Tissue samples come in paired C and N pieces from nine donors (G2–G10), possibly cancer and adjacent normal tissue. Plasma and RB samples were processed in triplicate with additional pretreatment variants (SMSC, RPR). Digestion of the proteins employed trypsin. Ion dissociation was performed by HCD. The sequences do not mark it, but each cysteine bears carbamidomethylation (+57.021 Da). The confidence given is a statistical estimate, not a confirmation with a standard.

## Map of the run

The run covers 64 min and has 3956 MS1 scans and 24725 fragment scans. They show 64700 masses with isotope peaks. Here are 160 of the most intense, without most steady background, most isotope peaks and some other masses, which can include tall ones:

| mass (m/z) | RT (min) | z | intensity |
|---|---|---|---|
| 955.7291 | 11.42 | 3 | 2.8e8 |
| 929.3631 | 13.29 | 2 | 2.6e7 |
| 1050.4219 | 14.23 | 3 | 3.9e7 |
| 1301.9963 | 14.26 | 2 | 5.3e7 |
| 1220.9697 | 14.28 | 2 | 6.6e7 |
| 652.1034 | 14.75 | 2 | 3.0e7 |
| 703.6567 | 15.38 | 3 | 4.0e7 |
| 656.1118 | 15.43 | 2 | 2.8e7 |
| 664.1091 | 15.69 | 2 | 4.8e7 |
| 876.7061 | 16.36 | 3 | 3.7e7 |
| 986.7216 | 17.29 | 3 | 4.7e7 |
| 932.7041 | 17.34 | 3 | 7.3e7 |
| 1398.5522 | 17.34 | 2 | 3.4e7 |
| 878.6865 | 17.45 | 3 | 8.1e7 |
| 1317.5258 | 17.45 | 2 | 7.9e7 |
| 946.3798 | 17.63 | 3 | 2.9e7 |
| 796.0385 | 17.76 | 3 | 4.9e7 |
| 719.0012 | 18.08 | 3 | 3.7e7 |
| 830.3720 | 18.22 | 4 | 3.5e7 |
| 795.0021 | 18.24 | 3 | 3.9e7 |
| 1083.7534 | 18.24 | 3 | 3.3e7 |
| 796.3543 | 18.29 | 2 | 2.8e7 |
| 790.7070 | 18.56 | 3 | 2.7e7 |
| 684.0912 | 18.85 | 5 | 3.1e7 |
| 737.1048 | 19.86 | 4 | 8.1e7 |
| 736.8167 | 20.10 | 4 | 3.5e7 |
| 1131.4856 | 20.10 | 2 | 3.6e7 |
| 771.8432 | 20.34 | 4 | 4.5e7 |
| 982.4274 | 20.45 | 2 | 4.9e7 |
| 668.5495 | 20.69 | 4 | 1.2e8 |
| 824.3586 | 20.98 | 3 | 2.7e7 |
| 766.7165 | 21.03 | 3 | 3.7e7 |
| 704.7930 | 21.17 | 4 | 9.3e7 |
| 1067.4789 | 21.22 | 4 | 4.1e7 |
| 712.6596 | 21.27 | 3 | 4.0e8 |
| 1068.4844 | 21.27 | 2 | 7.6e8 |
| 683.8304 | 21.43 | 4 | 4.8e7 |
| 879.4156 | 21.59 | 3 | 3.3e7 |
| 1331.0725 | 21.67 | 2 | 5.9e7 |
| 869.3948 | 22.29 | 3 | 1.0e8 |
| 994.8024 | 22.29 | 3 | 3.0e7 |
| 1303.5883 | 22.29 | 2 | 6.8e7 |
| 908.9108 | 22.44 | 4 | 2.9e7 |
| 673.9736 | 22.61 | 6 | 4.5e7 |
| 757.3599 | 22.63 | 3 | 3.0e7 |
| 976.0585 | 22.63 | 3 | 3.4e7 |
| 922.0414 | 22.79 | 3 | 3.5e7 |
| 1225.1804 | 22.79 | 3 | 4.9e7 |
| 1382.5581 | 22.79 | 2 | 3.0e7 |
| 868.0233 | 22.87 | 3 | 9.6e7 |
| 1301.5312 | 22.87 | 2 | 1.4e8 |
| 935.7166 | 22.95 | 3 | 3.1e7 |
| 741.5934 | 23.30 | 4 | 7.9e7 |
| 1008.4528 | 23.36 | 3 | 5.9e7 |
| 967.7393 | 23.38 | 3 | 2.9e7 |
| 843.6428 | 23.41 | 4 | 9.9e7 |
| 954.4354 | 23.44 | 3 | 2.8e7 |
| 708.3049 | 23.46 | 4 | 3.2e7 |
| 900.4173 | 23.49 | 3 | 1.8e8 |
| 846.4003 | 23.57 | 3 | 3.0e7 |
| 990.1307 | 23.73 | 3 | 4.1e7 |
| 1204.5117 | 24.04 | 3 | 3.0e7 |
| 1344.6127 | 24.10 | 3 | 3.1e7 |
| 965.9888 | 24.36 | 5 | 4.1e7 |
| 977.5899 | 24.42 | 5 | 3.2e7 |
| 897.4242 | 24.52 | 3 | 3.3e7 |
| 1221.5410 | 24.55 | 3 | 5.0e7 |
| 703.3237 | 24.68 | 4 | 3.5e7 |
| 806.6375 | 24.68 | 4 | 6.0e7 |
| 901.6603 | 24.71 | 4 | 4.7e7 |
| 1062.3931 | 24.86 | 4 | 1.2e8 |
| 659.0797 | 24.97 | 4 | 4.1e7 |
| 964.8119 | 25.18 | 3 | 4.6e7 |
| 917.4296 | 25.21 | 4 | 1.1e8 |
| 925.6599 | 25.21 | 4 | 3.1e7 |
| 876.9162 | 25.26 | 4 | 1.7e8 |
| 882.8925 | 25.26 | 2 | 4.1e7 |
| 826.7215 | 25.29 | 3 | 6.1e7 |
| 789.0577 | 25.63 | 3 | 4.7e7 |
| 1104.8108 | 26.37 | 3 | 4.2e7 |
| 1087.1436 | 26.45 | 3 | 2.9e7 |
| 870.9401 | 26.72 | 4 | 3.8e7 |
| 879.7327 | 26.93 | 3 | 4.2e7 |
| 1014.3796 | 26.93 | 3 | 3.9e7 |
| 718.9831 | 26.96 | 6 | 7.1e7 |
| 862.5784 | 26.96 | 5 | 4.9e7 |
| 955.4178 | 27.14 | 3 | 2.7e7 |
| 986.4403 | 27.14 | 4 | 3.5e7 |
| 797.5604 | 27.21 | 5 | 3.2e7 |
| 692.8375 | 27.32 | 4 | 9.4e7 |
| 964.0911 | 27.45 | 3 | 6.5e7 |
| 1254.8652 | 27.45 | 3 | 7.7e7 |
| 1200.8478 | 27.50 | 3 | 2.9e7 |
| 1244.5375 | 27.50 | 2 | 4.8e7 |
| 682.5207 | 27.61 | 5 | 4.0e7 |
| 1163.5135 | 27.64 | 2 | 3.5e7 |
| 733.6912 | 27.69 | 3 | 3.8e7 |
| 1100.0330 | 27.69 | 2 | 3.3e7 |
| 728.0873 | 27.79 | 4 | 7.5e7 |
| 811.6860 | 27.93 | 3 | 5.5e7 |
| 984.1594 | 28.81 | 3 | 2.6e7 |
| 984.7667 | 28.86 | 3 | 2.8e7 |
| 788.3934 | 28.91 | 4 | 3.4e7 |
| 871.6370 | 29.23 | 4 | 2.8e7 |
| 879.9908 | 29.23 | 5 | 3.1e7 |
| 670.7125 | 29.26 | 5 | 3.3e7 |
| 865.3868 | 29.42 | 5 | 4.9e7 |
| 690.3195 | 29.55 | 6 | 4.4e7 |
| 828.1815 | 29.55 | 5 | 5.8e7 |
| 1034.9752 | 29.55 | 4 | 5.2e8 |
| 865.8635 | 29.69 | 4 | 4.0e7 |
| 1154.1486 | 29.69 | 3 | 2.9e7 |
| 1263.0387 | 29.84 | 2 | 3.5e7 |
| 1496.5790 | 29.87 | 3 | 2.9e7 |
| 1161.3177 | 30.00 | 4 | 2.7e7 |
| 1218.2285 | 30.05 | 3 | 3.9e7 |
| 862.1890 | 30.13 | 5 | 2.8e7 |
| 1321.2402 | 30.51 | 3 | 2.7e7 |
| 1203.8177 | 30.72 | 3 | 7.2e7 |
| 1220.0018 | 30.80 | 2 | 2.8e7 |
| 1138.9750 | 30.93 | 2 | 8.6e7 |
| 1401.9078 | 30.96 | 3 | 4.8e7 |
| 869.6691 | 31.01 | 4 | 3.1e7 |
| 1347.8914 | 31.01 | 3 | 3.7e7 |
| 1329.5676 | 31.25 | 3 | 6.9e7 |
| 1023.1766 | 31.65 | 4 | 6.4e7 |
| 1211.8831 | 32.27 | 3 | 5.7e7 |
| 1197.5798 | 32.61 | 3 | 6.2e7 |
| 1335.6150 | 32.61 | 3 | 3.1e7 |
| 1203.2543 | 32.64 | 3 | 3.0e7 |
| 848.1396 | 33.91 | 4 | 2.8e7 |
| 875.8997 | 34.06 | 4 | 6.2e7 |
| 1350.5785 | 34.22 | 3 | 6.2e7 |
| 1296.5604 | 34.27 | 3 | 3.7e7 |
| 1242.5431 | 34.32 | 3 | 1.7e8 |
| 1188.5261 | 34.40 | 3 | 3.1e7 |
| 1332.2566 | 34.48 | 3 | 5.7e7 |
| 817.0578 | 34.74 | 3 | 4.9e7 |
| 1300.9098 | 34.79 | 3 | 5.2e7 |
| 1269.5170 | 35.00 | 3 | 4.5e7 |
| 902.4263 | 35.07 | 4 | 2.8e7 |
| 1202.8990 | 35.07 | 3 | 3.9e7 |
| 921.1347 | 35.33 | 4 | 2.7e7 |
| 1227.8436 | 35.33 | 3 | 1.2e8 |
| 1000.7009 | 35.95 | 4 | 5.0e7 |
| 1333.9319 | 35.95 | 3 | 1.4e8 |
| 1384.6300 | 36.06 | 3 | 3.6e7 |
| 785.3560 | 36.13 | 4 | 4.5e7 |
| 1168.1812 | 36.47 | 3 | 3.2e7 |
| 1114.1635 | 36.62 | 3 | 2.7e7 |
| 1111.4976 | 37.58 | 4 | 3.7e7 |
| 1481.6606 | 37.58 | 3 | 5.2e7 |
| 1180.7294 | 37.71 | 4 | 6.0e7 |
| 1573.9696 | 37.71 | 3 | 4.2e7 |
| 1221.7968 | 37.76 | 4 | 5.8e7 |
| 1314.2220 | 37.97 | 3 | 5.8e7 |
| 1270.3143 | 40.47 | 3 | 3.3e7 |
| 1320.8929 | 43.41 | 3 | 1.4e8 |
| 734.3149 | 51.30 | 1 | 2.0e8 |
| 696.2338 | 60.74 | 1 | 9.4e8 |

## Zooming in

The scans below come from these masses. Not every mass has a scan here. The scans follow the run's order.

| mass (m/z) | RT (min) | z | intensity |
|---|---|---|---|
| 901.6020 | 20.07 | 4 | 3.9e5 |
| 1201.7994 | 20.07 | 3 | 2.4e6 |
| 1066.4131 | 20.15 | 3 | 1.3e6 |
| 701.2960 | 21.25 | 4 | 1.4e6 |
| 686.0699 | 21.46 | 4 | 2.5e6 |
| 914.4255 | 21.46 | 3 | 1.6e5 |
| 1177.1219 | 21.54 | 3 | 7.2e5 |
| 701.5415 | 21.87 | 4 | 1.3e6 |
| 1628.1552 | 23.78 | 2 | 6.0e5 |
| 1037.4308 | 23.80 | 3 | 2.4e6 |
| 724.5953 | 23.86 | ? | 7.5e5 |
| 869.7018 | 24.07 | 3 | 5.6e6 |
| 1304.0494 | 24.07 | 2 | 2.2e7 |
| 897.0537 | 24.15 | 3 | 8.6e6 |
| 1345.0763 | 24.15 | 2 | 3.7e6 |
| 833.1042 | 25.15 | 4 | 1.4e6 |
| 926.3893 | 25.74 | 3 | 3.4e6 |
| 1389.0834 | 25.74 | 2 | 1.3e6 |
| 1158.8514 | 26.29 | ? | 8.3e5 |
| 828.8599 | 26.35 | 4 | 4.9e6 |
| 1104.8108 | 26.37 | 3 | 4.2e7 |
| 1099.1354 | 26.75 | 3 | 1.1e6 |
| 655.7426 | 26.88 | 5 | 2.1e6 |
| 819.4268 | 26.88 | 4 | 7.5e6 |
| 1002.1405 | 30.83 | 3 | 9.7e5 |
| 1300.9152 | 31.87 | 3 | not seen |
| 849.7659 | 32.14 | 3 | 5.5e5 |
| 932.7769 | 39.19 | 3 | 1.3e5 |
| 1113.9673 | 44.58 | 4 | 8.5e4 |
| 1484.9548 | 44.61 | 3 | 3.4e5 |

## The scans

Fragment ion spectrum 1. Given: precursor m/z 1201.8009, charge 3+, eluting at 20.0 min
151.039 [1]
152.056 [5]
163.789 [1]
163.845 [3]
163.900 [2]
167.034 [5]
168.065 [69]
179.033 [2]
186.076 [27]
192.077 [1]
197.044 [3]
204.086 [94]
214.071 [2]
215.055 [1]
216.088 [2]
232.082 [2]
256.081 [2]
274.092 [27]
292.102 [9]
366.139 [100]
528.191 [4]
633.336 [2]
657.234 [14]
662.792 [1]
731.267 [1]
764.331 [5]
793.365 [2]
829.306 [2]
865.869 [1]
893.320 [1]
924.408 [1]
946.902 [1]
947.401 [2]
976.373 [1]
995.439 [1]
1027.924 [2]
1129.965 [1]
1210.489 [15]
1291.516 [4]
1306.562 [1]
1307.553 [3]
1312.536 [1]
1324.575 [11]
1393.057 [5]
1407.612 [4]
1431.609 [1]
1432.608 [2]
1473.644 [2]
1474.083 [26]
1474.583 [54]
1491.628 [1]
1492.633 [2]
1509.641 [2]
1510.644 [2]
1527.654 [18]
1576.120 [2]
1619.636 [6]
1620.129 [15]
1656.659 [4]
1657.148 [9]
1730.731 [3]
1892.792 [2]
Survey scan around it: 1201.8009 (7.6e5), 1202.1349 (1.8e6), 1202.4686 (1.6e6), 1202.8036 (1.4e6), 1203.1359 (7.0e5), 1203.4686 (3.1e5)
Peptide call: N[Glycan:HexNAc5Hex6NeuAc1]GSAAMCHFTTK, 0.90
Peak assignments:
m/z 633.34: y5
m/z 793.37: y6
m/z 924.41: y7
m/z 995.44: y8
m/z 829.31: b8
m/z 976.37: b9
m/z 168.07: HexNAc-2H2O oxonium
m/z 186.08: HexNAc-H2O oxonium
m/z 204.09: HexNAc oxonium
m/z 274.09: NeuAc-H2O oxonium
m/z 292.10: NeuAc oxonium
m/z 366.14: HexHexNAc oxonium
m/z 528.19: Hex2HexNAc oxonium
m/z 657.23: HexHexNAcNeuAc oxonium
m/z 662.79: Y0 2+
m/z 764.33: Y1 2+
m/z 865.87: Y2 2+
m/z 946.90: Y3 2+
m/z 1027.92: Y4 2+
m/z 1324.58: Y0
m/z 1527.65: Y1
m/z 1730.73: Y2
m/z 1892.79: Y3
m/z 947.40: Y3 2+ M+1

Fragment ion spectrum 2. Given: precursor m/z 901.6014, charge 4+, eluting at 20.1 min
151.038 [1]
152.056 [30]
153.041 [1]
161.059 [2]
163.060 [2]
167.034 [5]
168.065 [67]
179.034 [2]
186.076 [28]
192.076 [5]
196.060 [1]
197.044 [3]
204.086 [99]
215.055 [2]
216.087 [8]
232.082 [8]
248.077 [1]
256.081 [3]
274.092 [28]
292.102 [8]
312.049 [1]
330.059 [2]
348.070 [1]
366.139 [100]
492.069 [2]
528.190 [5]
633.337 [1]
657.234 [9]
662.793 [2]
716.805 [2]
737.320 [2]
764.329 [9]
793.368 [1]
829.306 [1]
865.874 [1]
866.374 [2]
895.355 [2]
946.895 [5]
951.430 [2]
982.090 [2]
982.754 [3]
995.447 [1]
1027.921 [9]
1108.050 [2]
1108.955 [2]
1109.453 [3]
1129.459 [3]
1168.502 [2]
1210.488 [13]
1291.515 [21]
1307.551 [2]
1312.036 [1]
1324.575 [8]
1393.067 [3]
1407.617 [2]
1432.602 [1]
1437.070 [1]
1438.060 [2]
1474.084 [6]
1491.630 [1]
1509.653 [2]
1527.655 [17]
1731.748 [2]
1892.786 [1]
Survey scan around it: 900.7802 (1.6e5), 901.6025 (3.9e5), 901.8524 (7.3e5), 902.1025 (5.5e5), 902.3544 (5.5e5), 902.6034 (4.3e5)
Peptide call: N[Glycan:HexNAc5Hex6NeuAc1]GSAAMCHFTTK, 0.90
Peak assignments:
m/z 633.34: y5
m/z 793.37: y6
m/z 995.45: y8
m/z 829.31: b8
m/z 168.07: HexNAc-2H2O oxonium
m/z 186.08: HexNAc-H2O oxonium
m/z 204.09: HexNAc oxonium
m/z 274.09: NeuAc-H2O oxonium
m/z 292.10: NeuAc oxonium
m/z 366.14: HexHexNAc oxonium
m/z 528.19: Hex2HexNAc oxonium
m/z 657.23: HexHexNAcNeuAc oxonium
m/z 662.79: Y0 2+
m/z 764.33: Y1 2+
m/z 865.87: Y2 2+
m/z 946.90: Y3 2+
m/z 1027.92: Y4 2+
m/z 1108.96: Y5 2+
m/z 1324.58: Y0
m/z 1527.66: Y1
m/z 1892.79: Y3
m/z 866.37: Y2 2+ M+1
m/z 1109.45: Y5 2+ M+1

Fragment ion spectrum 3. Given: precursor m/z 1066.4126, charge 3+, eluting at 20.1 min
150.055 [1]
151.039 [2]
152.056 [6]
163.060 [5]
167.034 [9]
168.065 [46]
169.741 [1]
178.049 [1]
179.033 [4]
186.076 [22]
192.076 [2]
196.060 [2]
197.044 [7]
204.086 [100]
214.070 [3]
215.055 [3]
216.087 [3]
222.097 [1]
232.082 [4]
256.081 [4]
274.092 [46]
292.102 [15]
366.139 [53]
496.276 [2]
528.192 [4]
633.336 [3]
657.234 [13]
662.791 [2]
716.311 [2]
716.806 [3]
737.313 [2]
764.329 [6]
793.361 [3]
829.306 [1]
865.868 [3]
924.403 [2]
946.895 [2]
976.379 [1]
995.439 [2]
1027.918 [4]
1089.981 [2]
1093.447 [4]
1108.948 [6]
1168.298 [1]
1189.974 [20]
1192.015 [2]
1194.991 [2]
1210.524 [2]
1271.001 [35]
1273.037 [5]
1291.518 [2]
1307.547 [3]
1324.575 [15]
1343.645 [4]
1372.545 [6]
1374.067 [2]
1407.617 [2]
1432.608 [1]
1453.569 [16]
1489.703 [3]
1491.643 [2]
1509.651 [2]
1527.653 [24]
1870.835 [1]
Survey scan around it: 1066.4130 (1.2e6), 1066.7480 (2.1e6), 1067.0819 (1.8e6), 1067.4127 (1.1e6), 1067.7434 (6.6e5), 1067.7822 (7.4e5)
Peptide call: N[Glycan:HexNAc3Hex6NeuAc1]GSAAMCHFTTK, 0.90
Peak assignments:
m/z 496.28: y4
m/z 633.34: y5
m/z 793.36: y6
m/z 924.40: y7
m/z 995.44: y8
m/z 1210.52: y11
m/z 829.31: b8
m/z 976.38: b9
m/z 168.07: HexNAc-2H2O oxonium
m/z 186.08: HexNAc-H2O oxonium
m/z 204.09: HexNAc oxonium
m/z 274.09: NeuAc-H2O oxonium
m/z 292.10: NeuAc oxonium
m/z 366.14: HexHexNAc oxonium
m/z 528.19: Hex2HexNAc oxonium
m/z 657.23: HexHexNAcNeuAc oxonium
m/z 662.79: Y0 2+
m/z 764.33: Y1 2+
m/z 865.87: Y2 2+
m/z 946.90: Y3 2+
m/z 1027.92: Y4 2+
m/z 1108.95: Y5 2+
m/z 1324.58: Y0
m/z 1527.65: Y1

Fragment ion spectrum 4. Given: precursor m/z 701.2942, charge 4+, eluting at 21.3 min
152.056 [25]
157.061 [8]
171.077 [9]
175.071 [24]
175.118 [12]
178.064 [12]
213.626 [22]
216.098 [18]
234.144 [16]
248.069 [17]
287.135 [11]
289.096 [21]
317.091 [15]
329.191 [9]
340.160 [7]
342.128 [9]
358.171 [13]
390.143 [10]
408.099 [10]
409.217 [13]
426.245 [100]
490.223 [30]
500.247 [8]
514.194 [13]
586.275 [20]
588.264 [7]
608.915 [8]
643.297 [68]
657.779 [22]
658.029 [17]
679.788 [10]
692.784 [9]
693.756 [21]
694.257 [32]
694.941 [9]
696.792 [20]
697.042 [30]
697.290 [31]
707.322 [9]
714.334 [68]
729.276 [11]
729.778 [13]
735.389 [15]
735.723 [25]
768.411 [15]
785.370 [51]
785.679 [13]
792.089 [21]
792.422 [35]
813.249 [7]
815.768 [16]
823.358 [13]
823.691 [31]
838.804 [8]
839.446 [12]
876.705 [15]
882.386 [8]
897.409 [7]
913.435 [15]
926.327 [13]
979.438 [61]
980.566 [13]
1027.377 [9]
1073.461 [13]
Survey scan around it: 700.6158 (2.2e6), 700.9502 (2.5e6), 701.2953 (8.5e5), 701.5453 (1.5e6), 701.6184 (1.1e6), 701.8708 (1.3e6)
Peptide call: SSCNGTCGDREDKENIPEDSSMVSK, 0.60
Peak assignments:
m/z 234.14: y2
m/z 882.39: y8
m/z 979.44: y9
m/z 490.22: y9 2+
m/z 823.36: y22 3+
m/z 876.71: y23 3+
m/z 657.78: y23 4+
m/z 175.07: b2
m/z 157.06: b2-H2O
m/z 317.09: b3-H2O
m/z 696.79: p-H2O 4+
m/z 697.04: p-NH3 4+
m/z 658.03: y23 4+ M+1
m/z 697.29: p-NH3 4+ M+1
m/z 823.69: y22 3+ M+1
Probable second peptide in the scan: CSCSSSSGLTCQAAGCPPGR/3 at m/z 700.62, with y1 175.12, b2 248.07, y3 329.19, b3 408.10, y4 426.25, y5 586.28, y6 643.30, y7 714.33, y8 785.37, b8 813.25, y9 913.44, b9 926.33, b10 1027.38, y10 1073.46

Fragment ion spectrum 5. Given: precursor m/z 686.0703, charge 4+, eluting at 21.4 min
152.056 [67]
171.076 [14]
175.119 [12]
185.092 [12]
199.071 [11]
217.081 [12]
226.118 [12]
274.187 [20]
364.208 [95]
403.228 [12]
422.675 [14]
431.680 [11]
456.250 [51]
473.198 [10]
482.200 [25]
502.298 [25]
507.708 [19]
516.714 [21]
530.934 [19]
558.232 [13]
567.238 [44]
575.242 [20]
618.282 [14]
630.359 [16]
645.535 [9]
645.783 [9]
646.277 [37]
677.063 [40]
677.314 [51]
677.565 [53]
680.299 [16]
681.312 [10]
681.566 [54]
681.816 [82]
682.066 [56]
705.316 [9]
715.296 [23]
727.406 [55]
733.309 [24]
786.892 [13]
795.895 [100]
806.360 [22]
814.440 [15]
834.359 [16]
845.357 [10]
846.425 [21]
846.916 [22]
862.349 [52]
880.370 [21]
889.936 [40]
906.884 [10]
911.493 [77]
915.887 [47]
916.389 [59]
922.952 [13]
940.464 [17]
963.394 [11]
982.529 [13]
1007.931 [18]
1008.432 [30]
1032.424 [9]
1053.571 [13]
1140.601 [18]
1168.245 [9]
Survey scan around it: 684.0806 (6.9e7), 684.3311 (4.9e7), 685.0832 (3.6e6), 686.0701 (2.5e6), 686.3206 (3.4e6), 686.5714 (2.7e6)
Peptide call: SRDESASETSTPSEHSAAPSPQVEVR, 0.99
Peak assignments:
m/z 175.12: y1
m/z 274.19: y2
m/z 403.23: y3
m/z 502.30: y4
m/z 630.36: y5
m/z 727.41: y6
m/z 364.21: y6 2+
m/z 814.44: y7
m/z 911.49: y8
m/z 456.25: y8 2+
m/z 982.53: y9
m/z 1053.57: y10
m/z 1140.60: y11
m/z 795.90: y15 2+
m/z 530.93: y15 3+
m/z 846.43: y16 2+
m/z 889.94: y17 2+
m/z 940.46: y18 2+
m/z 575.24: b5
m/z 646.28: b6
m/z 733.31: b7
m/z 862.35: b8
m/z 431.68: b8 2+
m/z 963.39: b9
m/z 482.20: b9 2+
m/z 880.37: b17 2+
m/z 915.89: b18 2+
m/z 1007.93: b20 2+
m/z 786.89: y15-H2O 2+
m/z 715.30: b7-H2O
m/z 422.68: b8-H2O 2+
m/z 473.20: b9-H2O 2+
m/z 1032.42: b10-H2O
m/z 516.71: b10-H2O 2+
m/z 567.24: b11-H2O 2+
m/z 906.88: b18-H2O 2+
m/z 618.28: a6
m/z 705.32: a7
m/z 834.36: a8
m/z 681.57: p-H2O 4+
m/z 681.82: p-NH3 4+
m/z 185.09: internal PS
m/z 199.07: internal ES-H2O
m/z 217.08: internal ES
m/z 226.12: internal PQ
m/z 682.07: p-NH3 4+ M+1
m/z 916.39: b18 2+ M+1
m/z 1008.43: b20 2+ M+1

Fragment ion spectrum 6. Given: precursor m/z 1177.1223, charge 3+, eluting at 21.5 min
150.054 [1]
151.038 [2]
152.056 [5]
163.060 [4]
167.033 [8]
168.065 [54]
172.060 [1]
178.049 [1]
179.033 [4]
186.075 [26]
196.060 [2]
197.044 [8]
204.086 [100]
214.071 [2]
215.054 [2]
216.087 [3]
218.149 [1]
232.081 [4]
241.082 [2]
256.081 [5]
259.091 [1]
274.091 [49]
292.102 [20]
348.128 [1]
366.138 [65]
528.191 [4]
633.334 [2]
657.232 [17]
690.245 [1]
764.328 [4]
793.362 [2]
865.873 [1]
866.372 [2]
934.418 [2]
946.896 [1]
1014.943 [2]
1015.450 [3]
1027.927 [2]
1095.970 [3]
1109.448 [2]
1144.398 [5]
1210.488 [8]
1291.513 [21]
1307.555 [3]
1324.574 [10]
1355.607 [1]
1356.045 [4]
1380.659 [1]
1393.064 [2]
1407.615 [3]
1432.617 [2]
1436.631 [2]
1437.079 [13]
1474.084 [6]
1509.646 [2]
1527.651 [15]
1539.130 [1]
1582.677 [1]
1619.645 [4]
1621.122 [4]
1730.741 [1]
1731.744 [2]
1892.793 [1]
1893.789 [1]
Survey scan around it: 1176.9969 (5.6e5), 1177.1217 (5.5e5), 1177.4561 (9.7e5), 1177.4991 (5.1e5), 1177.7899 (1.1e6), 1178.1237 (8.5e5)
Peptide call: no peptide assigned

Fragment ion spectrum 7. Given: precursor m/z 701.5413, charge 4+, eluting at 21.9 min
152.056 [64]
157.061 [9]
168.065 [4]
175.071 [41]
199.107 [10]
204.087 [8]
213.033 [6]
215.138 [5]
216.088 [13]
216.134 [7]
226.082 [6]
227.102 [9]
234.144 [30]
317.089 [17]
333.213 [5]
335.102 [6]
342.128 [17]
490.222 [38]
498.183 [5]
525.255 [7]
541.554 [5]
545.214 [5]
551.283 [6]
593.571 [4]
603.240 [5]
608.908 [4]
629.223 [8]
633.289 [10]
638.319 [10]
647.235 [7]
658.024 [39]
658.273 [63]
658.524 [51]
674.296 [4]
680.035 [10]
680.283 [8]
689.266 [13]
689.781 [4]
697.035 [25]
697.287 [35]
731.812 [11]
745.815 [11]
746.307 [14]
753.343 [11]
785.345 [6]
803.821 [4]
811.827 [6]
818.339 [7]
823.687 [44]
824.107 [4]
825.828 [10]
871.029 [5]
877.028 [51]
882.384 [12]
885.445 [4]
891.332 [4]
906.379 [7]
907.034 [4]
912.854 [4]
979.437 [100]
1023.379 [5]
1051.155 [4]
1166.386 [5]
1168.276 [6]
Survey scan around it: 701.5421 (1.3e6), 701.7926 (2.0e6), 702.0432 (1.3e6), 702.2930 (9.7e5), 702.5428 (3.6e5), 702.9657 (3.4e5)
Peptide call: SSCN[Deamidated]GTCGDREDKENIPEDSSMVSK, 0.60; else SSCNGTCGDREDKEN[Deamidated]IPEDSSMVSK, 0.15
Peak assignments (best match):
m/z 234.14: y2
m/z 333.21: y3
m/z 551.28: y5
m/z 638.32: y6
m/z 753.34: y7
m/z 882.38: y8
m/z 979.44: y9
m/z 490.22: y9 2+
m/z 785.35: y21 3+
m/z 823.69: y22 3+
m/z 877.03: y23 3+
m/z 658.02: y23 4+
m/z 175.07: b2
m/z 335.10: b3
m/z 912.85: b16 2+
m/z 608.91: b16 3+
m/z 216.13: y2-H2O
m/z 157.06: b2-H2O
m/z 317.09: b3-H2O
m/z 697.04: p-H2O 4+
m/z 697.29: p-NH3 4+
m/z 199.11: internal PE-CO
m/z 227.10: internal PE
m/z 342.13: internal PED
m/z 647.24: internal PEDSSM
m/z 658.27: y23 4+ M+1
m/z 658.52: y23 4+ M+2

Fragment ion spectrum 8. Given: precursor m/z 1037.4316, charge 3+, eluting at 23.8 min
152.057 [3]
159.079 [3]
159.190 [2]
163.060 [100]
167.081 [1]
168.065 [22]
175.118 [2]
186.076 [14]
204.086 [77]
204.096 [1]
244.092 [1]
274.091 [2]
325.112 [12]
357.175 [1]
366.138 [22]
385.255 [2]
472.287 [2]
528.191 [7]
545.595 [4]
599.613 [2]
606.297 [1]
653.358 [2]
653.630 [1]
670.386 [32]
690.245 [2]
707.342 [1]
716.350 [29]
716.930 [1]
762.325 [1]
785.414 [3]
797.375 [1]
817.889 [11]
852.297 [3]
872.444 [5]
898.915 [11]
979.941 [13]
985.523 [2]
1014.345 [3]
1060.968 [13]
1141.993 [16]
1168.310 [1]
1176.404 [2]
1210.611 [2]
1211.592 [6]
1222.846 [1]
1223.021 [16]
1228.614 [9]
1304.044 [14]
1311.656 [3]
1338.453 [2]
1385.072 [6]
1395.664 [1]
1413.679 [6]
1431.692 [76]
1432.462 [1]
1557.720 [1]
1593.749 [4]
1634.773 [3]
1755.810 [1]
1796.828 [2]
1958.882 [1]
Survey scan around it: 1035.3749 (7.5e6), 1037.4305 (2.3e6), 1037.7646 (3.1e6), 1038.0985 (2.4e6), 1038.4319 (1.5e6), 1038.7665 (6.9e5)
Peptide call: ENISDPTSPLR with an N-glycan of about 1882 Da, composition not settled, 0.90
Peak assignments:
m/z 175.12: y1
m/z 385.26: y3
m/z 472.29: y4
m/z 670.39: y6
m/z 785.41: y7
m/z 872.44: y8
m/z 985.52: y9
m/z 244.09: b2
m/z 357.18: b3
m/z 653.36: y6-NH3
m/z 168.07: HexNAc-2H2O oxonium
m/z 186.08: HexNAc-H2O oxonium
m/z 204.09: HexNAc oxonium
m/z 274.09: NeuAc-H2O oxonium
m/z 366.14: HexHexNAc oxonium
m/z 528.19: Hex2HexNAc oxonium
m/z 545.60: Y2 3+
m/z 599.61: Y3 3+
m/z 653.63: Y4 3+
m/z 716.35: Y1 2+
m/z 817.89: Y2 2+
m/z 898.92: Y3 2+
m/z 979.94: Y4 2+
m/z 1060.97: Y5 2+
m/z 1228.61: Y0
m/z 1431.69: Y1
m/z 1634.77: Y2
m/z 1796.83: Y3
m/z 1958.88: Y4

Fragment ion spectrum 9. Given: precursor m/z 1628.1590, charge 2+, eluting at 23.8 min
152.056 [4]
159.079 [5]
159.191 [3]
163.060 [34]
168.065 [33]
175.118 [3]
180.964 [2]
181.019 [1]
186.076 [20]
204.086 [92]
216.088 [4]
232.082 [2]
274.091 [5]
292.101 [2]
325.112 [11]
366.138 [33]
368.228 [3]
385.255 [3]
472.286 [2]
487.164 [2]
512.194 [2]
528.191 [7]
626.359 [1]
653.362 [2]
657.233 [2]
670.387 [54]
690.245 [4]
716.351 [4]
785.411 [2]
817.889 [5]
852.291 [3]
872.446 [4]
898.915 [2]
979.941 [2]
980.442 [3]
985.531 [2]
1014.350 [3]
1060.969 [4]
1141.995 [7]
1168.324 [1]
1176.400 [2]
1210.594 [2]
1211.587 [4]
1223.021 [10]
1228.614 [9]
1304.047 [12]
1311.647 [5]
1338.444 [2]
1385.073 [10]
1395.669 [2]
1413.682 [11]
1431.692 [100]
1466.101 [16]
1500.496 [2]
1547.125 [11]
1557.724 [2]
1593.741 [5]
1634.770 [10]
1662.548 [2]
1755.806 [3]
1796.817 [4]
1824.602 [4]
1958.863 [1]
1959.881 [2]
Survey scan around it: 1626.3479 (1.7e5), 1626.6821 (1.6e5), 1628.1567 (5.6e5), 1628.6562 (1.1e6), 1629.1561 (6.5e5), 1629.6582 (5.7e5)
Peptide call: ENISDPTSPLR with an N-glycan of about 2027 Da, composition not settled, 0.90
Peak assignments:
m/z 175.12: y1
m/z 385.26: y3
m/z 472.29: y4
m/z 670.39: y6
m/z 785.41: y7
m/z 872.45: y8
m/z 985.53: y9
m/z 368.23: y3-NH3
m/z 653.36: y6-NH3
m/z 168.07: HexNAc-2H2O oxonium
m/z 186.08: HexNAc-H2O oxonium
m/z 204.09: HexNAc oxonium
m/z 366.14: HexHexNAc oxonium
m/z 528.19: Hex2HexNAc oxonium
m/z 716.35: Y1 2+
m/z 817.89: Y2 2+
m/z 898.92: Y3 2+
m/z 979.94: Y4 2+
m/z 1060.97: Y5 2+
m/z 1228.61: Y0
m/z 1431.69: Y1
m/z 1634.77: Y2
m/z 1796.82: Y3
m/z 1958.86: Y4
m/z 980.44: Y4 2+ M+1
m/z 1959.88: Y4 M+1

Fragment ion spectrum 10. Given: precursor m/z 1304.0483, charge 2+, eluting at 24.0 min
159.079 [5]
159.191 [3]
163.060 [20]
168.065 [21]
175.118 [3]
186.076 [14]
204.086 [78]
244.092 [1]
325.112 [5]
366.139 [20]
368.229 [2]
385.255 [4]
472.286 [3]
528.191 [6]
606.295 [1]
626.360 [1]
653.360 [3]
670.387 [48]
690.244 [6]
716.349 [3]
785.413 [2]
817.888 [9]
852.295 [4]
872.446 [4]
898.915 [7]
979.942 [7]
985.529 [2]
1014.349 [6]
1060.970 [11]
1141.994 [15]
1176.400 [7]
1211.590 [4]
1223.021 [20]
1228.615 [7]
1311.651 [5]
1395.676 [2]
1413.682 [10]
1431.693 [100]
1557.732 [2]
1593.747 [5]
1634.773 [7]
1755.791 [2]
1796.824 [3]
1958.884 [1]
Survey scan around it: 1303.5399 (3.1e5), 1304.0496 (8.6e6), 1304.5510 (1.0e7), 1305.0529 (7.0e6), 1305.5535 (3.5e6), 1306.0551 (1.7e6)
Peptide call: EN[Glycan:HexNAc2Hex6]ISDPTSPLR, 0.90
Peak assignments:
m/z 175.12: y1
m/z 385.26: y3
m/z 472.29: y4
m/z 670.39: y6
m/z 785.41: y7
m/z 872.45: y8
m/z 985.53: y9
m/z 244.09: b2
m/z 368.23: y3-NH3
m/z 653.36: y6-NH3
m/z 168.07: HexNAc-2H2O oxonium
m/z 186.08: HexNAc-H2O oxonium
m/z 204.09: HexNAc oxonium
m/z 366.14: HexHexNAc oxonium
m/z 528.19: Hex2HexNAc oxonium
m/z 716.35: Y1 2+
m/z 817.89: Y2 2+
m/z 898.92: Y3 2+
m/z 979.94: Y4 2+
m/z 1060.97: Y5 2+
m/z 1228.62: Y0
m/z 1431.69: Y1
m/z 1634.77: Y2
m/z 1796.82: Y3
m/z 1958.88: Y4

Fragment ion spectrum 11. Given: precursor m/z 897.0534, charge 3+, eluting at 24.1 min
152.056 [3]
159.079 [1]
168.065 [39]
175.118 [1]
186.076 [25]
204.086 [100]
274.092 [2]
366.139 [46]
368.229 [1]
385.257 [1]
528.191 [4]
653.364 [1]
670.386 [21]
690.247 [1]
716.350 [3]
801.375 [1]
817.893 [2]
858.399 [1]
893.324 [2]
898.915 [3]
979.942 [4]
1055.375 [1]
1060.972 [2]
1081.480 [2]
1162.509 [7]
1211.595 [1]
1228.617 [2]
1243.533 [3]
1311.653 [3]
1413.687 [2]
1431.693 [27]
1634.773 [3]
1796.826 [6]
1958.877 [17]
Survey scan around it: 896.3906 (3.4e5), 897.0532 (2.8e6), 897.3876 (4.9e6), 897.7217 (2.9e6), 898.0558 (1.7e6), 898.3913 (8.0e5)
Peptide call: EN[Glycan:HexNAc4Hex4]ISDPTSPLR, 0.90
Peak assignments:
m/z 175.12: y1
m/z 385.26: y3
m/z 670.39: y6
m/z 368.23: y3-NH3
m/z 653.36: y6-NH3
m/z 168.07: HexNAc-2H2O oxonium
m/z 186.08: HexNAc-H2O oxonium
m/z 204.09: HexNAc oxonium
m/z 366.14: HexHexNAc oxonium
m/z 528.19: Hex2HexNAc oxonium
m/z 716.35: Y1 2+
m/z 817.89: Y2 2+
m/z 898.92: Y3 2+
m/z 979.94: Y4 2+
m/z 1060.97: Y5 2+
m/z 1228.62: Y0
m/z 1431.69: Y1
m/z 1634.77: Y2
m/z 1796.83: Y3
m/z 1958.88: Y4

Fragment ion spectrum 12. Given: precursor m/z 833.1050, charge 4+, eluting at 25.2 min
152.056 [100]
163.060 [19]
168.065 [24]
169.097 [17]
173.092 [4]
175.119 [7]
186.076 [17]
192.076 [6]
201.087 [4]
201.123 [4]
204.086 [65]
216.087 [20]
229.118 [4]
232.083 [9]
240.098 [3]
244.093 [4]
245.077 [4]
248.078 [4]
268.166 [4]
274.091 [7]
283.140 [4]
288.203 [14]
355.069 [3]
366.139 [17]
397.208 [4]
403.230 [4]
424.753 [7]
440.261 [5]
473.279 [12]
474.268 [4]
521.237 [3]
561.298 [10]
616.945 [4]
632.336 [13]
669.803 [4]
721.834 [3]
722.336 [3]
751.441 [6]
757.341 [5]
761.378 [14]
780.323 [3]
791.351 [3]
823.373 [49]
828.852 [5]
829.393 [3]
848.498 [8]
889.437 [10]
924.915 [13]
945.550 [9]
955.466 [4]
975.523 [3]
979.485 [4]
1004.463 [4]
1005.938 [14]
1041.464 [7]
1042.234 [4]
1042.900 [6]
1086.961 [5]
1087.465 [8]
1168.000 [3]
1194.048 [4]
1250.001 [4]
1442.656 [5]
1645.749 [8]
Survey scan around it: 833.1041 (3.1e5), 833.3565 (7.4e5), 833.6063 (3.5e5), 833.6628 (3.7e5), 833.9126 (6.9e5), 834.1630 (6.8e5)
Peptide call: TAM[Oxidation]STPHVAEPAENEQDEQDEN[Deamidated]GAEASADLR, 0.60; else TAMSTP[Oxidation]HVAEPAENEQDEQDEN[Deamidated]GAEASADLR, 0.25
Peak assignments (best match):
m/z 175.12: y1
m/z 288.20: y2
m/z 403.23: y3
m/z 474.27: y4
m/z 561.30: y5
m/z 632.34: y6
m/z 761.38: y7
m/z 889.44: y9
m/z 1004.46: y10
m/z 173.09: b2
m/z 1041.46: b10
m/z 521.24: b10 2+
m/z 669.80: b13 2+
m/z 791.35: b15 2+
m/z 823.37: b8-H2O
m/z 1645.75: b16-CH4SO
m/z 828.85: p-NH3 4+
m/z 244.09: internal N[Deamidated]GA
m/z 397.21: internal VAEP

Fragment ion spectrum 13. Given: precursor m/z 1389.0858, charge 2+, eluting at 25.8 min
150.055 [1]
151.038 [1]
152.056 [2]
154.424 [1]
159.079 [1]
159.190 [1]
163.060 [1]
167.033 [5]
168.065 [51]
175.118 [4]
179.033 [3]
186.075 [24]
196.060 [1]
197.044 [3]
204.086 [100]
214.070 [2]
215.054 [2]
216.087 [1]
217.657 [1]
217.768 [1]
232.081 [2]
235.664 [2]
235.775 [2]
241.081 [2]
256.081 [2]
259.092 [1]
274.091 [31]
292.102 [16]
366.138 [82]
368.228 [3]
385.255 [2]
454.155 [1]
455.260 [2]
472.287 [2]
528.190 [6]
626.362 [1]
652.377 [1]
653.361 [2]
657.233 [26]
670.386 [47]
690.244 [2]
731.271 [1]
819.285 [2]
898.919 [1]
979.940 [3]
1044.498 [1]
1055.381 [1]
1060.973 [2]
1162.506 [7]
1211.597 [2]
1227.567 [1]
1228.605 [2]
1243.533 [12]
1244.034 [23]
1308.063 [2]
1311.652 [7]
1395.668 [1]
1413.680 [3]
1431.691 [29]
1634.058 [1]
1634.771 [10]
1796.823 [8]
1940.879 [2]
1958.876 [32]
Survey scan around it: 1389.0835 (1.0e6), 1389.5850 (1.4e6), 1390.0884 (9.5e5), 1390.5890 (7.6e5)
Peptide call: EN[Glycan:HexNAc3Hex4NeuAc1]ISDPTSPLR, 0.90
Peak assignments:
m/z 175.12: y1
m/z 385.26: y3
m/z 472.29: y4
m/z 670.39: y6
m/z 368.23: y3-NH3
m/z 455.26: y4-NH3
m/z 652.38: y6-H2O
m/z 653.36: y6-NH3
m/z 168.07: HexNAc-2H2O oxonium
m/z 186.08: HexNAc-H2O oxonium
m/z 204.09: HexNAc oxonium
m/z 274.09: NeuAc-H2O oxonium
m/z 292.10: NeuAc oxonium
m/z 366.14: HexHexNAc oxonium
m/z 528.19: Hex2HexNAc oxonium
m/z 657.23: HexHexNAcNeuAc oxonium
m/z 898.92: Y3 2+
m/z 979.94: Y4 2+
m/z 1060.97: Y5 2+
m/z 1228.61: Y0
m/z 1431.69: Y1
m/z 1634.77: Y2
m/z 1796.82: Y3
m/z 1958.88: Y4

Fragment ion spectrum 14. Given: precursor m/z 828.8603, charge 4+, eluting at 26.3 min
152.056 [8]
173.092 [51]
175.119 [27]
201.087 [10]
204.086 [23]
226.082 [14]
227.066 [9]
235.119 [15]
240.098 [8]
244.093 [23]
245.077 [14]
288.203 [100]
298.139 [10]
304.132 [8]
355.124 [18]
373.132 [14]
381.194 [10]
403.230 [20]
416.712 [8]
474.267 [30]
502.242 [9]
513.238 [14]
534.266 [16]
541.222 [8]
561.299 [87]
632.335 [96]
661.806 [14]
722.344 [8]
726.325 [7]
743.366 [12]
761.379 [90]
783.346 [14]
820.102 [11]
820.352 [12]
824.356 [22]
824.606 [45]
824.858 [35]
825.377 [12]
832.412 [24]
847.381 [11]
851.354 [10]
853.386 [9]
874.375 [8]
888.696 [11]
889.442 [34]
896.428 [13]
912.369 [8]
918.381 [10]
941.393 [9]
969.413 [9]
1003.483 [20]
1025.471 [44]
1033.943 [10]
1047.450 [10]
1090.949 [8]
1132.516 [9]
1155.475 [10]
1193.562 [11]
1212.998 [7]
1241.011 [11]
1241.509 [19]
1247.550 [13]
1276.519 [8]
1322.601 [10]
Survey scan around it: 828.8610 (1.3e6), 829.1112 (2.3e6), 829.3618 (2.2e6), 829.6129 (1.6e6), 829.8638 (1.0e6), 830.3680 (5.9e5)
Peptide call: TAMSTPHVAEPAENEQDEQDENGAEASADLR, 0.99
Peak assignments:
m/z 175.12: y1
m/z 288.20: y2
m/z 403.23: y3
m/z 474.27: y4
m/z 561.30: y5
m/z 632.34: y6
m/z 761.38: y7
m/z 381.19: y7 2+
m/z 832.41: y8
m/z 416.71: y8 2+
m/z 889.44: y9
m/z 1003.48: y10
m/z 502.24: y10 2+
m/z 1132.52: y11
m/z 1247.55: y12
m/z 874.38: y16 2+
m/z 1047.45: y29 3+
m/z 173.09: b2
m/z 304.13: b3
m/z 726.33: b7
m/z 896.43: b9
m/z 1025.47: b10
m/z 513.24: b10 2+
m/z 1193.56: b12
m/z 1322.60: b13
m/z 661.81: b13 2+
m/z 783.35: b15 2+
m/z 847.38: b16 2+
m/z 969.41: b18 2+
m/z 1090.95: b20 2+
m/z 1155.48: b21 2+
m/z 1241.01: b23 2+
m/z 1276.52: b24 2+
m/z 743.37: y7-H2O
m/z 824.36: p-H2O 4+
m/z 824.61: p-NH3 4+
m/z 201.09: internal AE
m/z 226.08: internal EN-H2O
m/z 227.07: internal DE-H2O
m/z 235.12: internal PH
m/z 244.09: internal EN
m/z 245.08: internal DE
m/z 298.14: internal AEP
m/z 355.12: internal ENE-H2O
m/z 373.13: internal ENE
m/z 534.27: internal PHVAE
m/z 541.22: internal PAENE
m/z 824.86: p-NH3 4+ M+1
m/z 1241.51: b23 2+ M+1

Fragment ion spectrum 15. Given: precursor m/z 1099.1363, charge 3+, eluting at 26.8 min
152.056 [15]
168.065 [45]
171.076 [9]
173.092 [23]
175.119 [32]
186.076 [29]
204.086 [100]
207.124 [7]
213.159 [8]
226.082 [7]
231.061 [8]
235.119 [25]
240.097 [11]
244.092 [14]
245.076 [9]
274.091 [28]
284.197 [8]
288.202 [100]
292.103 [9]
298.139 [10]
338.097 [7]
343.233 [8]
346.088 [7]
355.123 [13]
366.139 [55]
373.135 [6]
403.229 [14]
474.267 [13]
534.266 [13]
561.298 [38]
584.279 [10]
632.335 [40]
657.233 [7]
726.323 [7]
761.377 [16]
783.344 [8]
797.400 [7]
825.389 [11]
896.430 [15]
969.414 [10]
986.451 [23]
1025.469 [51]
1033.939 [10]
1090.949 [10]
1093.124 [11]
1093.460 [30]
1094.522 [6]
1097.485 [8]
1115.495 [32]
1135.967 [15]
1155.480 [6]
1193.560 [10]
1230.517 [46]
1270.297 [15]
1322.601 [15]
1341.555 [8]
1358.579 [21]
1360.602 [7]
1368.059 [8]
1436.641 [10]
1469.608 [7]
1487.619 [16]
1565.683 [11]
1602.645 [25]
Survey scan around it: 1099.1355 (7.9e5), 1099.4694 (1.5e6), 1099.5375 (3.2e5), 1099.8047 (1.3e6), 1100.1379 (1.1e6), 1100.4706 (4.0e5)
Relative to scan 14, the neutral mass is about 17.03 Da lighter. Shared peaks include that scan's b21 2+, y1, y2, y3, y4, y5, y6 and y7. Shifted by that mass: that scan's y10 to 986.45, y11 to 1115.50, y12 to 1230.52.
Peptide call: TAMSTPHVAEPAENEQDEQDEN[Ammonia-loss]GAEASADLR, 0.70
Peak assignments:
m/z 175.12: y1
m/z 288.20: y2
m/z 403.23: y3
m/z 474.27: y4
m/z 561.30: y5
m/z 632.34: y6
m/z 761.38: y7
m/z 986.45: y10
m/z 1115.50: y11
m/z 1230.52: y12
m/z 1358.58: y13
m/z 1487.62: y14
m/z 1602.65: y15
m/z 1135.97: y21 2+
m/z 173.09: b2
m/z 726.32: b7
m/z 825.39: b8
m/z 896.43: b9
m/z 1025.47: b10
m/z 1193.56: b12
m/z 1322.60: b13
m/z 1436.64: b14
m/z 1565.68: b15
m/z 783.34: b15 2+
m/z 969.41: b18 2+
m/z 1090.95: b20 2+
m/z 1155.48: b21 2+
m/z 1368.06: b26 2+
m/z 1097.49: y11-H2O
m/z 1341.56: y13-NH3
m/z 1469.61: y14-H2O
m/z 797.40: a8
m/z 1093.12: p-H2O 3+
m/z 1093.46: p-NH3 3+
m/z 207.12: internal PH-CO
m/z 226.08: internal N[Ammonia-loss]GA
m/z 235.12: internal PH
m/z 244.09: internal EN
m/z 245.08: internal DE
m/z 298.14: internal AEP
m/z 355.12: internal EN[Ammonia-loss]GA
m/z 373.14: internal ENE
m/z 534.27: internal PHVAE

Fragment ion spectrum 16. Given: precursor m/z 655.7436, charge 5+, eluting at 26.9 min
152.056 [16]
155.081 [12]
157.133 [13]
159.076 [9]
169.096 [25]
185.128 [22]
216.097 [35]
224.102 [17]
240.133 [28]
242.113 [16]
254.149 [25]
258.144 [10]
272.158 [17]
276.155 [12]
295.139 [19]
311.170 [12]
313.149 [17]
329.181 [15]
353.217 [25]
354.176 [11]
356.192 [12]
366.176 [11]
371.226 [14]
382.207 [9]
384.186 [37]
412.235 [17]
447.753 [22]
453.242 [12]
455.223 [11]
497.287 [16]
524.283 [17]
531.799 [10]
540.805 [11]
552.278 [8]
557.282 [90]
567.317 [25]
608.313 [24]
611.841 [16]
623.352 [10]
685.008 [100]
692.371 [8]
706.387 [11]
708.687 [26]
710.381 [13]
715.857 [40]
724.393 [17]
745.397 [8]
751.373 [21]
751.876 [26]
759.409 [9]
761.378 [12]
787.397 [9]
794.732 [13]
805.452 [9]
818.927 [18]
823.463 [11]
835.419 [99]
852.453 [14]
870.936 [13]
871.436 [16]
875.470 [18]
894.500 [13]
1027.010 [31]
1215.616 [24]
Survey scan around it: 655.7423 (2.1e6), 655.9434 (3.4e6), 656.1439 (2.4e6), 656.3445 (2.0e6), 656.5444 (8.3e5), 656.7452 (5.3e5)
Peptide call: LASVPAGGAVAVSAAPGSAAPAAGSAPAAAEEKKDEK, 0.90
Peak assignments:
m/z 276.16: y2
m/z 1215.62: y11
m/z 608.31: y11 2+
m/z 715.86: y14 2+
m/z 751.37: y15 2+
m/z 835.42: y17 2+
m/z 557.28: y17 3+
m/z 870.94: y18 2+
m/z 1027.01: y22 2+
m/z 685.01: y22 3+
m/z 708.69: y23 3+
m/z 761.38: y25 3+
m/z 185.13: b2
m/z 272.16: b3
m/z 371.23: b4
m/z 724.39: b9
m/z 823.46: b10
m/z 894.50: b11
m/z 258.14: y2-H2O
m/z 254.15: b3-H2O
m/z 353.22: b4-H2O
m/z 706.39: b9-H2O
m/z 805.45: b10-H2O
m/z 157.13: a2
m/z 155.08: internal PG
m/z 159.08: internal AS
m/z 169.10: internal PA
m/z 216.10: internal GSA
m/z 224.10: internal PGS-H2O
m/z 240.13: internal AAP
m/z 242.11: internal PGS
m/z 311.17: internal AAPA
m/z 313.15: internal APGS
m/z 329.18: internal AVSA
m/z 354.18: internal PAGGA
m/z 384.19: internal PGSAA
m/z 453.24: internal PAGGAV
m/z 455.22: internal PAAGSA
m/z 751.88: y15 2+ M+1
m/z 871.44: y18 2+ M+1

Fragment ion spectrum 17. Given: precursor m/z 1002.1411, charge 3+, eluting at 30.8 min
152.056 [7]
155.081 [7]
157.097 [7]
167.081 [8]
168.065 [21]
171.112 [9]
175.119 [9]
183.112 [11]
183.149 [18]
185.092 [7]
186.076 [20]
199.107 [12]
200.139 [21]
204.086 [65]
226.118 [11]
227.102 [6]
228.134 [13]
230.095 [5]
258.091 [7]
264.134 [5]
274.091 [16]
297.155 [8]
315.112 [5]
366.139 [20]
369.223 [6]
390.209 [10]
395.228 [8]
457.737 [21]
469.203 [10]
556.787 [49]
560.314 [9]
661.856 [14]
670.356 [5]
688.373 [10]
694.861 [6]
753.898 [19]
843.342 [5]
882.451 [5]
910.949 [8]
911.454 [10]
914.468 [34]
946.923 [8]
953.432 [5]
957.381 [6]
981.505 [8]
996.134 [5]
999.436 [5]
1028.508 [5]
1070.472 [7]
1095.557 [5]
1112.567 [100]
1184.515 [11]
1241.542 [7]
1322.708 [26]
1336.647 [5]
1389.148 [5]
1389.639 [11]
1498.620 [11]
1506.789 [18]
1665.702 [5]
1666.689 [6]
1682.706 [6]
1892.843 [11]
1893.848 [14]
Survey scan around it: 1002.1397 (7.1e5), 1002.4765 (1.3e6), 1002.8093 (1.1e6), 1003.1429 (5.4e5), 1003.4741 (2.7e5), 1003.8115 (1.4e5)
Peptide call: QVPGAAGDSSEANGPCPSPIPTPEQGLSQR, 0.90
Peak assignments:
m/z 175.12: y1
m/z 390.21: y3
m/z 560.31: y5
m/z 688.37: y6
m/z 914.47: y8
m/z 457.74: y8 2+
m/z 1112.57: y10
m/z 556.79: y10 2+
m/z 1322.71: y12
m/z 661.86: y12 2+
m/z 1506.79: y14
m/z 753.90: y14 2+
m/z 910.95: y17 2+
m/z 1389.15: y28 2+
m/z 228.13: b2
m/z 999.44: b11
m/z 1070.47: b12
m/z 1184.52: b13
m/z 1241.54: b14
m/z 1498.62: b16
m/z 1682.71: b18
m/z 1892.84: b20
m/z 670.36: y6-H2O
m/z 200.14: a2
m/z 996.13: p-H2O 3+
m/z 155.08: internal PG
m/z 157.10: internal PS-CO
m/z 167.08: internal PS-H2O
m/z 171.11: internal GL
m/z 185.09: internal PS
m/z 199.11: internal PT
m/z 226.12: internal PGA
m/z 227.10: internal PE
m/z 230.10: internal PC-CO
m/z 258.09: internal PC
m/z 297.16: internal PGAA
m/z 315.11: internal GPC
m/z 395.23: internal PSPI
m/z 469.20: internal PGAAGD
m/z 911.45: y17 2+ M+1
m/z 1389.64: y28 2+ M+1
m/z 1893.85: b20 M+1

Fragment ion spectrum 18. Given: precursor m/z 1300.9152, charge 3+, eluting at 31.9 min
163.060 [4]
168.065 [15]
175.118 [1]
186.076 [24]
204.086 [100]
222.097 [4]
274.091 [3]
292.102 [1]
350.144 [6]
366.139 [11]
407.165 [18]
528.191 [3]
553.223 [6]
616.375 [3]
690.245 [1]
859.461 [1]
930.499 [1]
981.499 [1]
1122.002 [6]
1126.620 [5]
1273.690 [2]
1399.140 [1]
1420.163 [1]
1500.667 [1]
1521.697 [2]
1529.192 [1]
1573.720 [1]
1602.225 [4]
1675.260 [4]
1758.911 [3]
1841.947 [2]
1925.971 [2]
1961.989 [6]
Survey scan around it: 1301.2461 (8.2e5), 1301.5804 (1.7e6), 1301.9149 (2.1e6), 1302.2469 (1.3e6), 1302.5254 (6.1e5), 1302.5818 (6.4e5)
Peptide call: NGSGAVFPVAGADVQTLR carrying about 2142 Da of N-glycan of unsettled composition, 0.90
Peak assignments:
m/z 175.12: y1
m/z 616.38: y5
m/z 859.46: y8
m/z 930.50: y9
m/z 1126.62: y11
m/z 1273.69: y12
m/z 168.07: HexNAc-2H2O oxonium
m/z 186.08: HexNAc-H2O oxonium
m/z 204.09: HexNAc oxonium
m/z 274.09: NeuAc-H2O oxonium
m/z 292.10: NeuAc oxonium
m/z 366.14: HexHexNAc oxonium
m/z 528.19: Hex2HexNAc oxonium
m/z 981.50: Y1 2+
m/z 1758.91: Y0
m/z 1961.99: Y1

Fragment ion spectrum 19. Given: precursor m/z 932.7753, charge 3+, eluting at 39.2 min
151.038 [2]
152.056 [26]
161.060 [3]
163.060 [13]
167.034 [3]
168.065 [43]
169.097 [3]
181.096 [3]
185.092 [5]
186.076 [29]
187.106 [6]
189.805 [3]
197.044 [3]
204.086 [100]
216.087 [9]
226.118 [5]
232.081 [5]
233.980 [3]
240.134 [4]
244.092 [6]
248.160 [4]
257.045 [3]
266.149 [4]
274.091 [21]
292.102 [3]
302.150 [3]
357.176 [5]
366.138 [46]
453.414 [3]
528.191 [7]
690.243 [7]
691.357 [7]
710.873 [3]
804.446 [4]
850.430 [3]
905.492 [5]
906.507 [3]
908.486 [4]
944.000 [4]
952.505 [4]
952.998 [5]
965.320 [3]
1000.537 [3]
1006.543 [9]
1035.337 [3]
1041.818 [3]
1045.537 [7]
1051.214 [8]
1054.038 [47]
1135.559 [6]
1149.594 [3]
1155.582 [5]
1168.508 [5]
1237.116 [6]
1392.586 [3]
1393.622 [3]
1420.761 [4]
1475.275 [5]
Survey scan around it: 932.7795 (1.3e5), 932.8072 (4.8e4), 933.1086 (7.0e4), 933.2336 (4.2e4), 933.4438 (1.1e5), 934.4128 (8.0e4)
Peptide call: QDILNNSLTTLSQDITK carrying about 892 Da of N-glycan of unsettled composition, 0.90
Peak assignments:
m/z 248.16: y2
m/z 691.36: y6
m/z 804.45: y7
m/z 905.49: y8
m/z 1006.54: y9
m/z 244.09: b2
m/z 357.18: b3
m/z 168.07: HexNAc-2H2O oxonium
m/z 186.08: HexNAc-H2O oxonium
m/z 204.09: HexNAc oxonium
m/z 366.14: HexHexNAc oxonium
m/z 528.19: Hex2HexNAc oxonium
m/z 952.51: Y0 2+
m/z 1054.04: Y1 2+
m/z 1155.58: Y2 2+
m/z 953.00: Y0 2+ M+1

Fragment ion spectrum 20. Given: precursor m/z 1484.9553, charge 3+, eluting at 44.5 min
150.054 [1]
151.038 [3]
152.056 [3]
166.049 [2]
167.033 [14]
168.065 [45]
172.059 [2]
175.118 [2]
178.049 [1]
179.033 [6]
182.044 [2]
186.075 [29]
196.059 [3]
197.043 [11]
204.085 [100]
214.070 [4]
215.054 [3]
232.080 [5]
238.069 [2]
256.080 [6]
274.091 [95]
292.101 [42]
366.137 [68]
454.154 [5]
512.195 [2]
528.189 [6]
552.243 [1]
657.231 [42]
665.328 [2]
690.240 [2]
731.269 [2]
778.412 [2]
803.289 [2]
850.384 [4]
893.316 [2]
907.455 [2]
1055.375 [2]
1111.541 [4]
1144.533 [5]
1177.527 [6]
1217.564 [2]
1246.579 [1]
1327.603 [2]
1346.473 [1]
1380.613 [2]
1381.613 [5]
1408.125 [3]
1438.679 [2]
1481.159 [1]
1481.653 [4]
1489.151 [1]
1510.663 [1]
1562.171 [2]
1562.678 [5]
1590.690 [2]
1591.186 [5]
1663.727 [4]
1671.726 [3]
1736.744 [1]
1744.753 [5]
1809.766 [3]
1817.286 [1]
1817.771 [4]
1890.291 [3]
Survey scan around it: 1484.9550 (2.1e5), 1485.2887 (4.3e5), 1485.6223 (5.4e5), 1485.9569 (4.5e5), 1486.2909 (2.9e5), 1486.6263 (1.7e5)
Peptide call: LDAFFALEGFPTEPNSSSR plus an N-glycan near 2368 Da; its composition is open, 0.90
Peak assignments:
m/z 175.12: y1
m/z 665.33: b6
m/z 778.41: b7
m/z 907.46: b8
m/z 1111.54: b10
m/z 1438.68: b13
m/z 168.07: HexNAc-2H2O oxonium
m/z 186.08: HexNAc-H2O oxonium
m/z 204.09: HexNAc oxonium
m/z 274.09: NeuAc-H2O oxonium
m/z 292.10: NeuAc oxonium
m/z 366.14: HexHexNAc oxonium
m/z 512.20: HexHexNAcFuc oxonium
m/z 528.19: Hex2HexNAc oxonium
m/z 657.23: HexHexNAcNeuAc oxonium
m/z 1144.53: Y1 2+
m/z 1217.56: Y1+Fuc 2+
m/z 1408.13: Y4 2+
m/z 1489.15: Y5 2+

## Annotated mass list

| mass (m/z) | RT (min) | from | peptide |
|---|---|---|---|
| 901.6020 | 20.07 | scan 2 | N[Glycan:HexNAc5Hex6NeuAc1]GSAAMCHFTTK |
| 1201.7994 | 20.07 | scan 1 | N[Glycan:HexNAc5Hex6NeuAc1]GSAAMCHFTTK |
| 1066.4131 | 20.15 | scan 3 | N[Glycan:HexNAc3Hex6NeuAc1]GSAAMCHFTTK |
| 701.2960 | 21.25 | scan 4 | SSCNGTCGDREDKENIPEDSSMVSK (uncertain) |
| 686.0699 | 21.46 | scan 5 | SRDESASETSTPSEHSAAPSPQVEVR |
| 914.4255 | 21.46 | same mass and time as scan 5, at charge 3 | SRDESASETSTPSEHSAAPSPQVEVR |
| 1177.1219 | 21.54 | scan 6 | not assigned |
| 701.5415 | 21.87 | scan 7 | SSCN[Deamidated]GTCGDREDKENIPEDSSMVSK (uncertain) |
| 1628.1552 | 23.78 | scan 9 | ENISDPTSPLR carrying about 2027 Da of N-glycan of unsettled composition |
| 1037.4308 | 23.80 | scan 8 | ENISDPTSPLR with an N-glycan of about 1882 Da, composition not settled |
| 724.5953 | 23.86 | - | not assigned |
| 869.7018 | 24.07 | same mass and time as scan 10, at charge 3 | EN[Glycan:HexNAc2Hex6]ISDPTSPLR |
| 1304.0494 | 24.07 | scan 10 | EN[Glycan:HexNAc2Hex6]ISDPTSPLR |
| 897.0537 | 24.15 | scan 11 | EN[Glycan:HexNAc4Hex4]ISDPTSPLR |
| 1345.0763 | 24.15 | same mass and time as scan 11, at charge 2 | EN[Glycan:HexNAc4Hex4]ISDPTSPLR |
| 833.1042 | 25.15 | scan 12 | TAM[Oxidation]STPHVAEPAENEQDEQDEN[Deamidated]GAEASADLR (site uncertain) |
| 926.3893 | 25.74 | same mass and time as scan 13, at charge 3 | EN[Glycan:HexNAc3Hex4NeuAc1]ISDPTSPLR |
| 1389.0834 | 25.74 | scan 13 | EN[Glycan:HexNAc3Hex4NeuAc1]ISDPTSPLR |
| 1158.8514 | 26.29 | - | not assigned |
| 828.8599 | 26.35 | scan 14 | TAMSTPHVAEPAENEQDEQDENGAEASADLR |
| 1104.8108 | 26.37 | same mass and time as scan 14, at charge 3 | TAMSTPHVAEPAENEQDEQDENGAEASADLR |
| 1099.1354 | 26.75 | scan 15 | TAMSTPHVAEPAENEQDEQDEN[Ammonia-loss]GAEASADLR (uncertain) |
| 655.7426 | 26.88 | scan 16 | LASVPAGGAVAVSAAPGSAAPAAGSAPAAAEEKKDEK |
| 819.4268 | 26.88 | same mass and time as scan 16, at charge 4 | LASVPAGGAVAVSAAPGSAAPAAGSAPAAAEEKKDEK |
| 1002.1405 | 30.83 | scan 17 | QVPGAAGDSSEANGPCPSPIPTPEQGLSQR |
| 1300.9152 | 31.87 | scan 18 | NGSGAVFPVAGADVQTLR, glycosylated (about 2142 Da of glycan, composition uncertain) |
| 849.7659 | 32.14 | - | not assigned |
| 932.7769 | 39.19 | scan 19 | QDILNNSLTTLSQDITK carrying about 892 Da of N-glycan of unsettled composition |
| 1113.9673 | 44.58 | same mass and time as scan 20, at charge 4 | LDAFFALEGFPTEPNSSSR, glycosylated (about 2368 Da of glycan, composition uncertain) |
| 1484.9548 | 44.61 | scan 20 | LDAFFALEGFPTEPNSSSR with an N-glycan of about 2368 Da, composition not settled |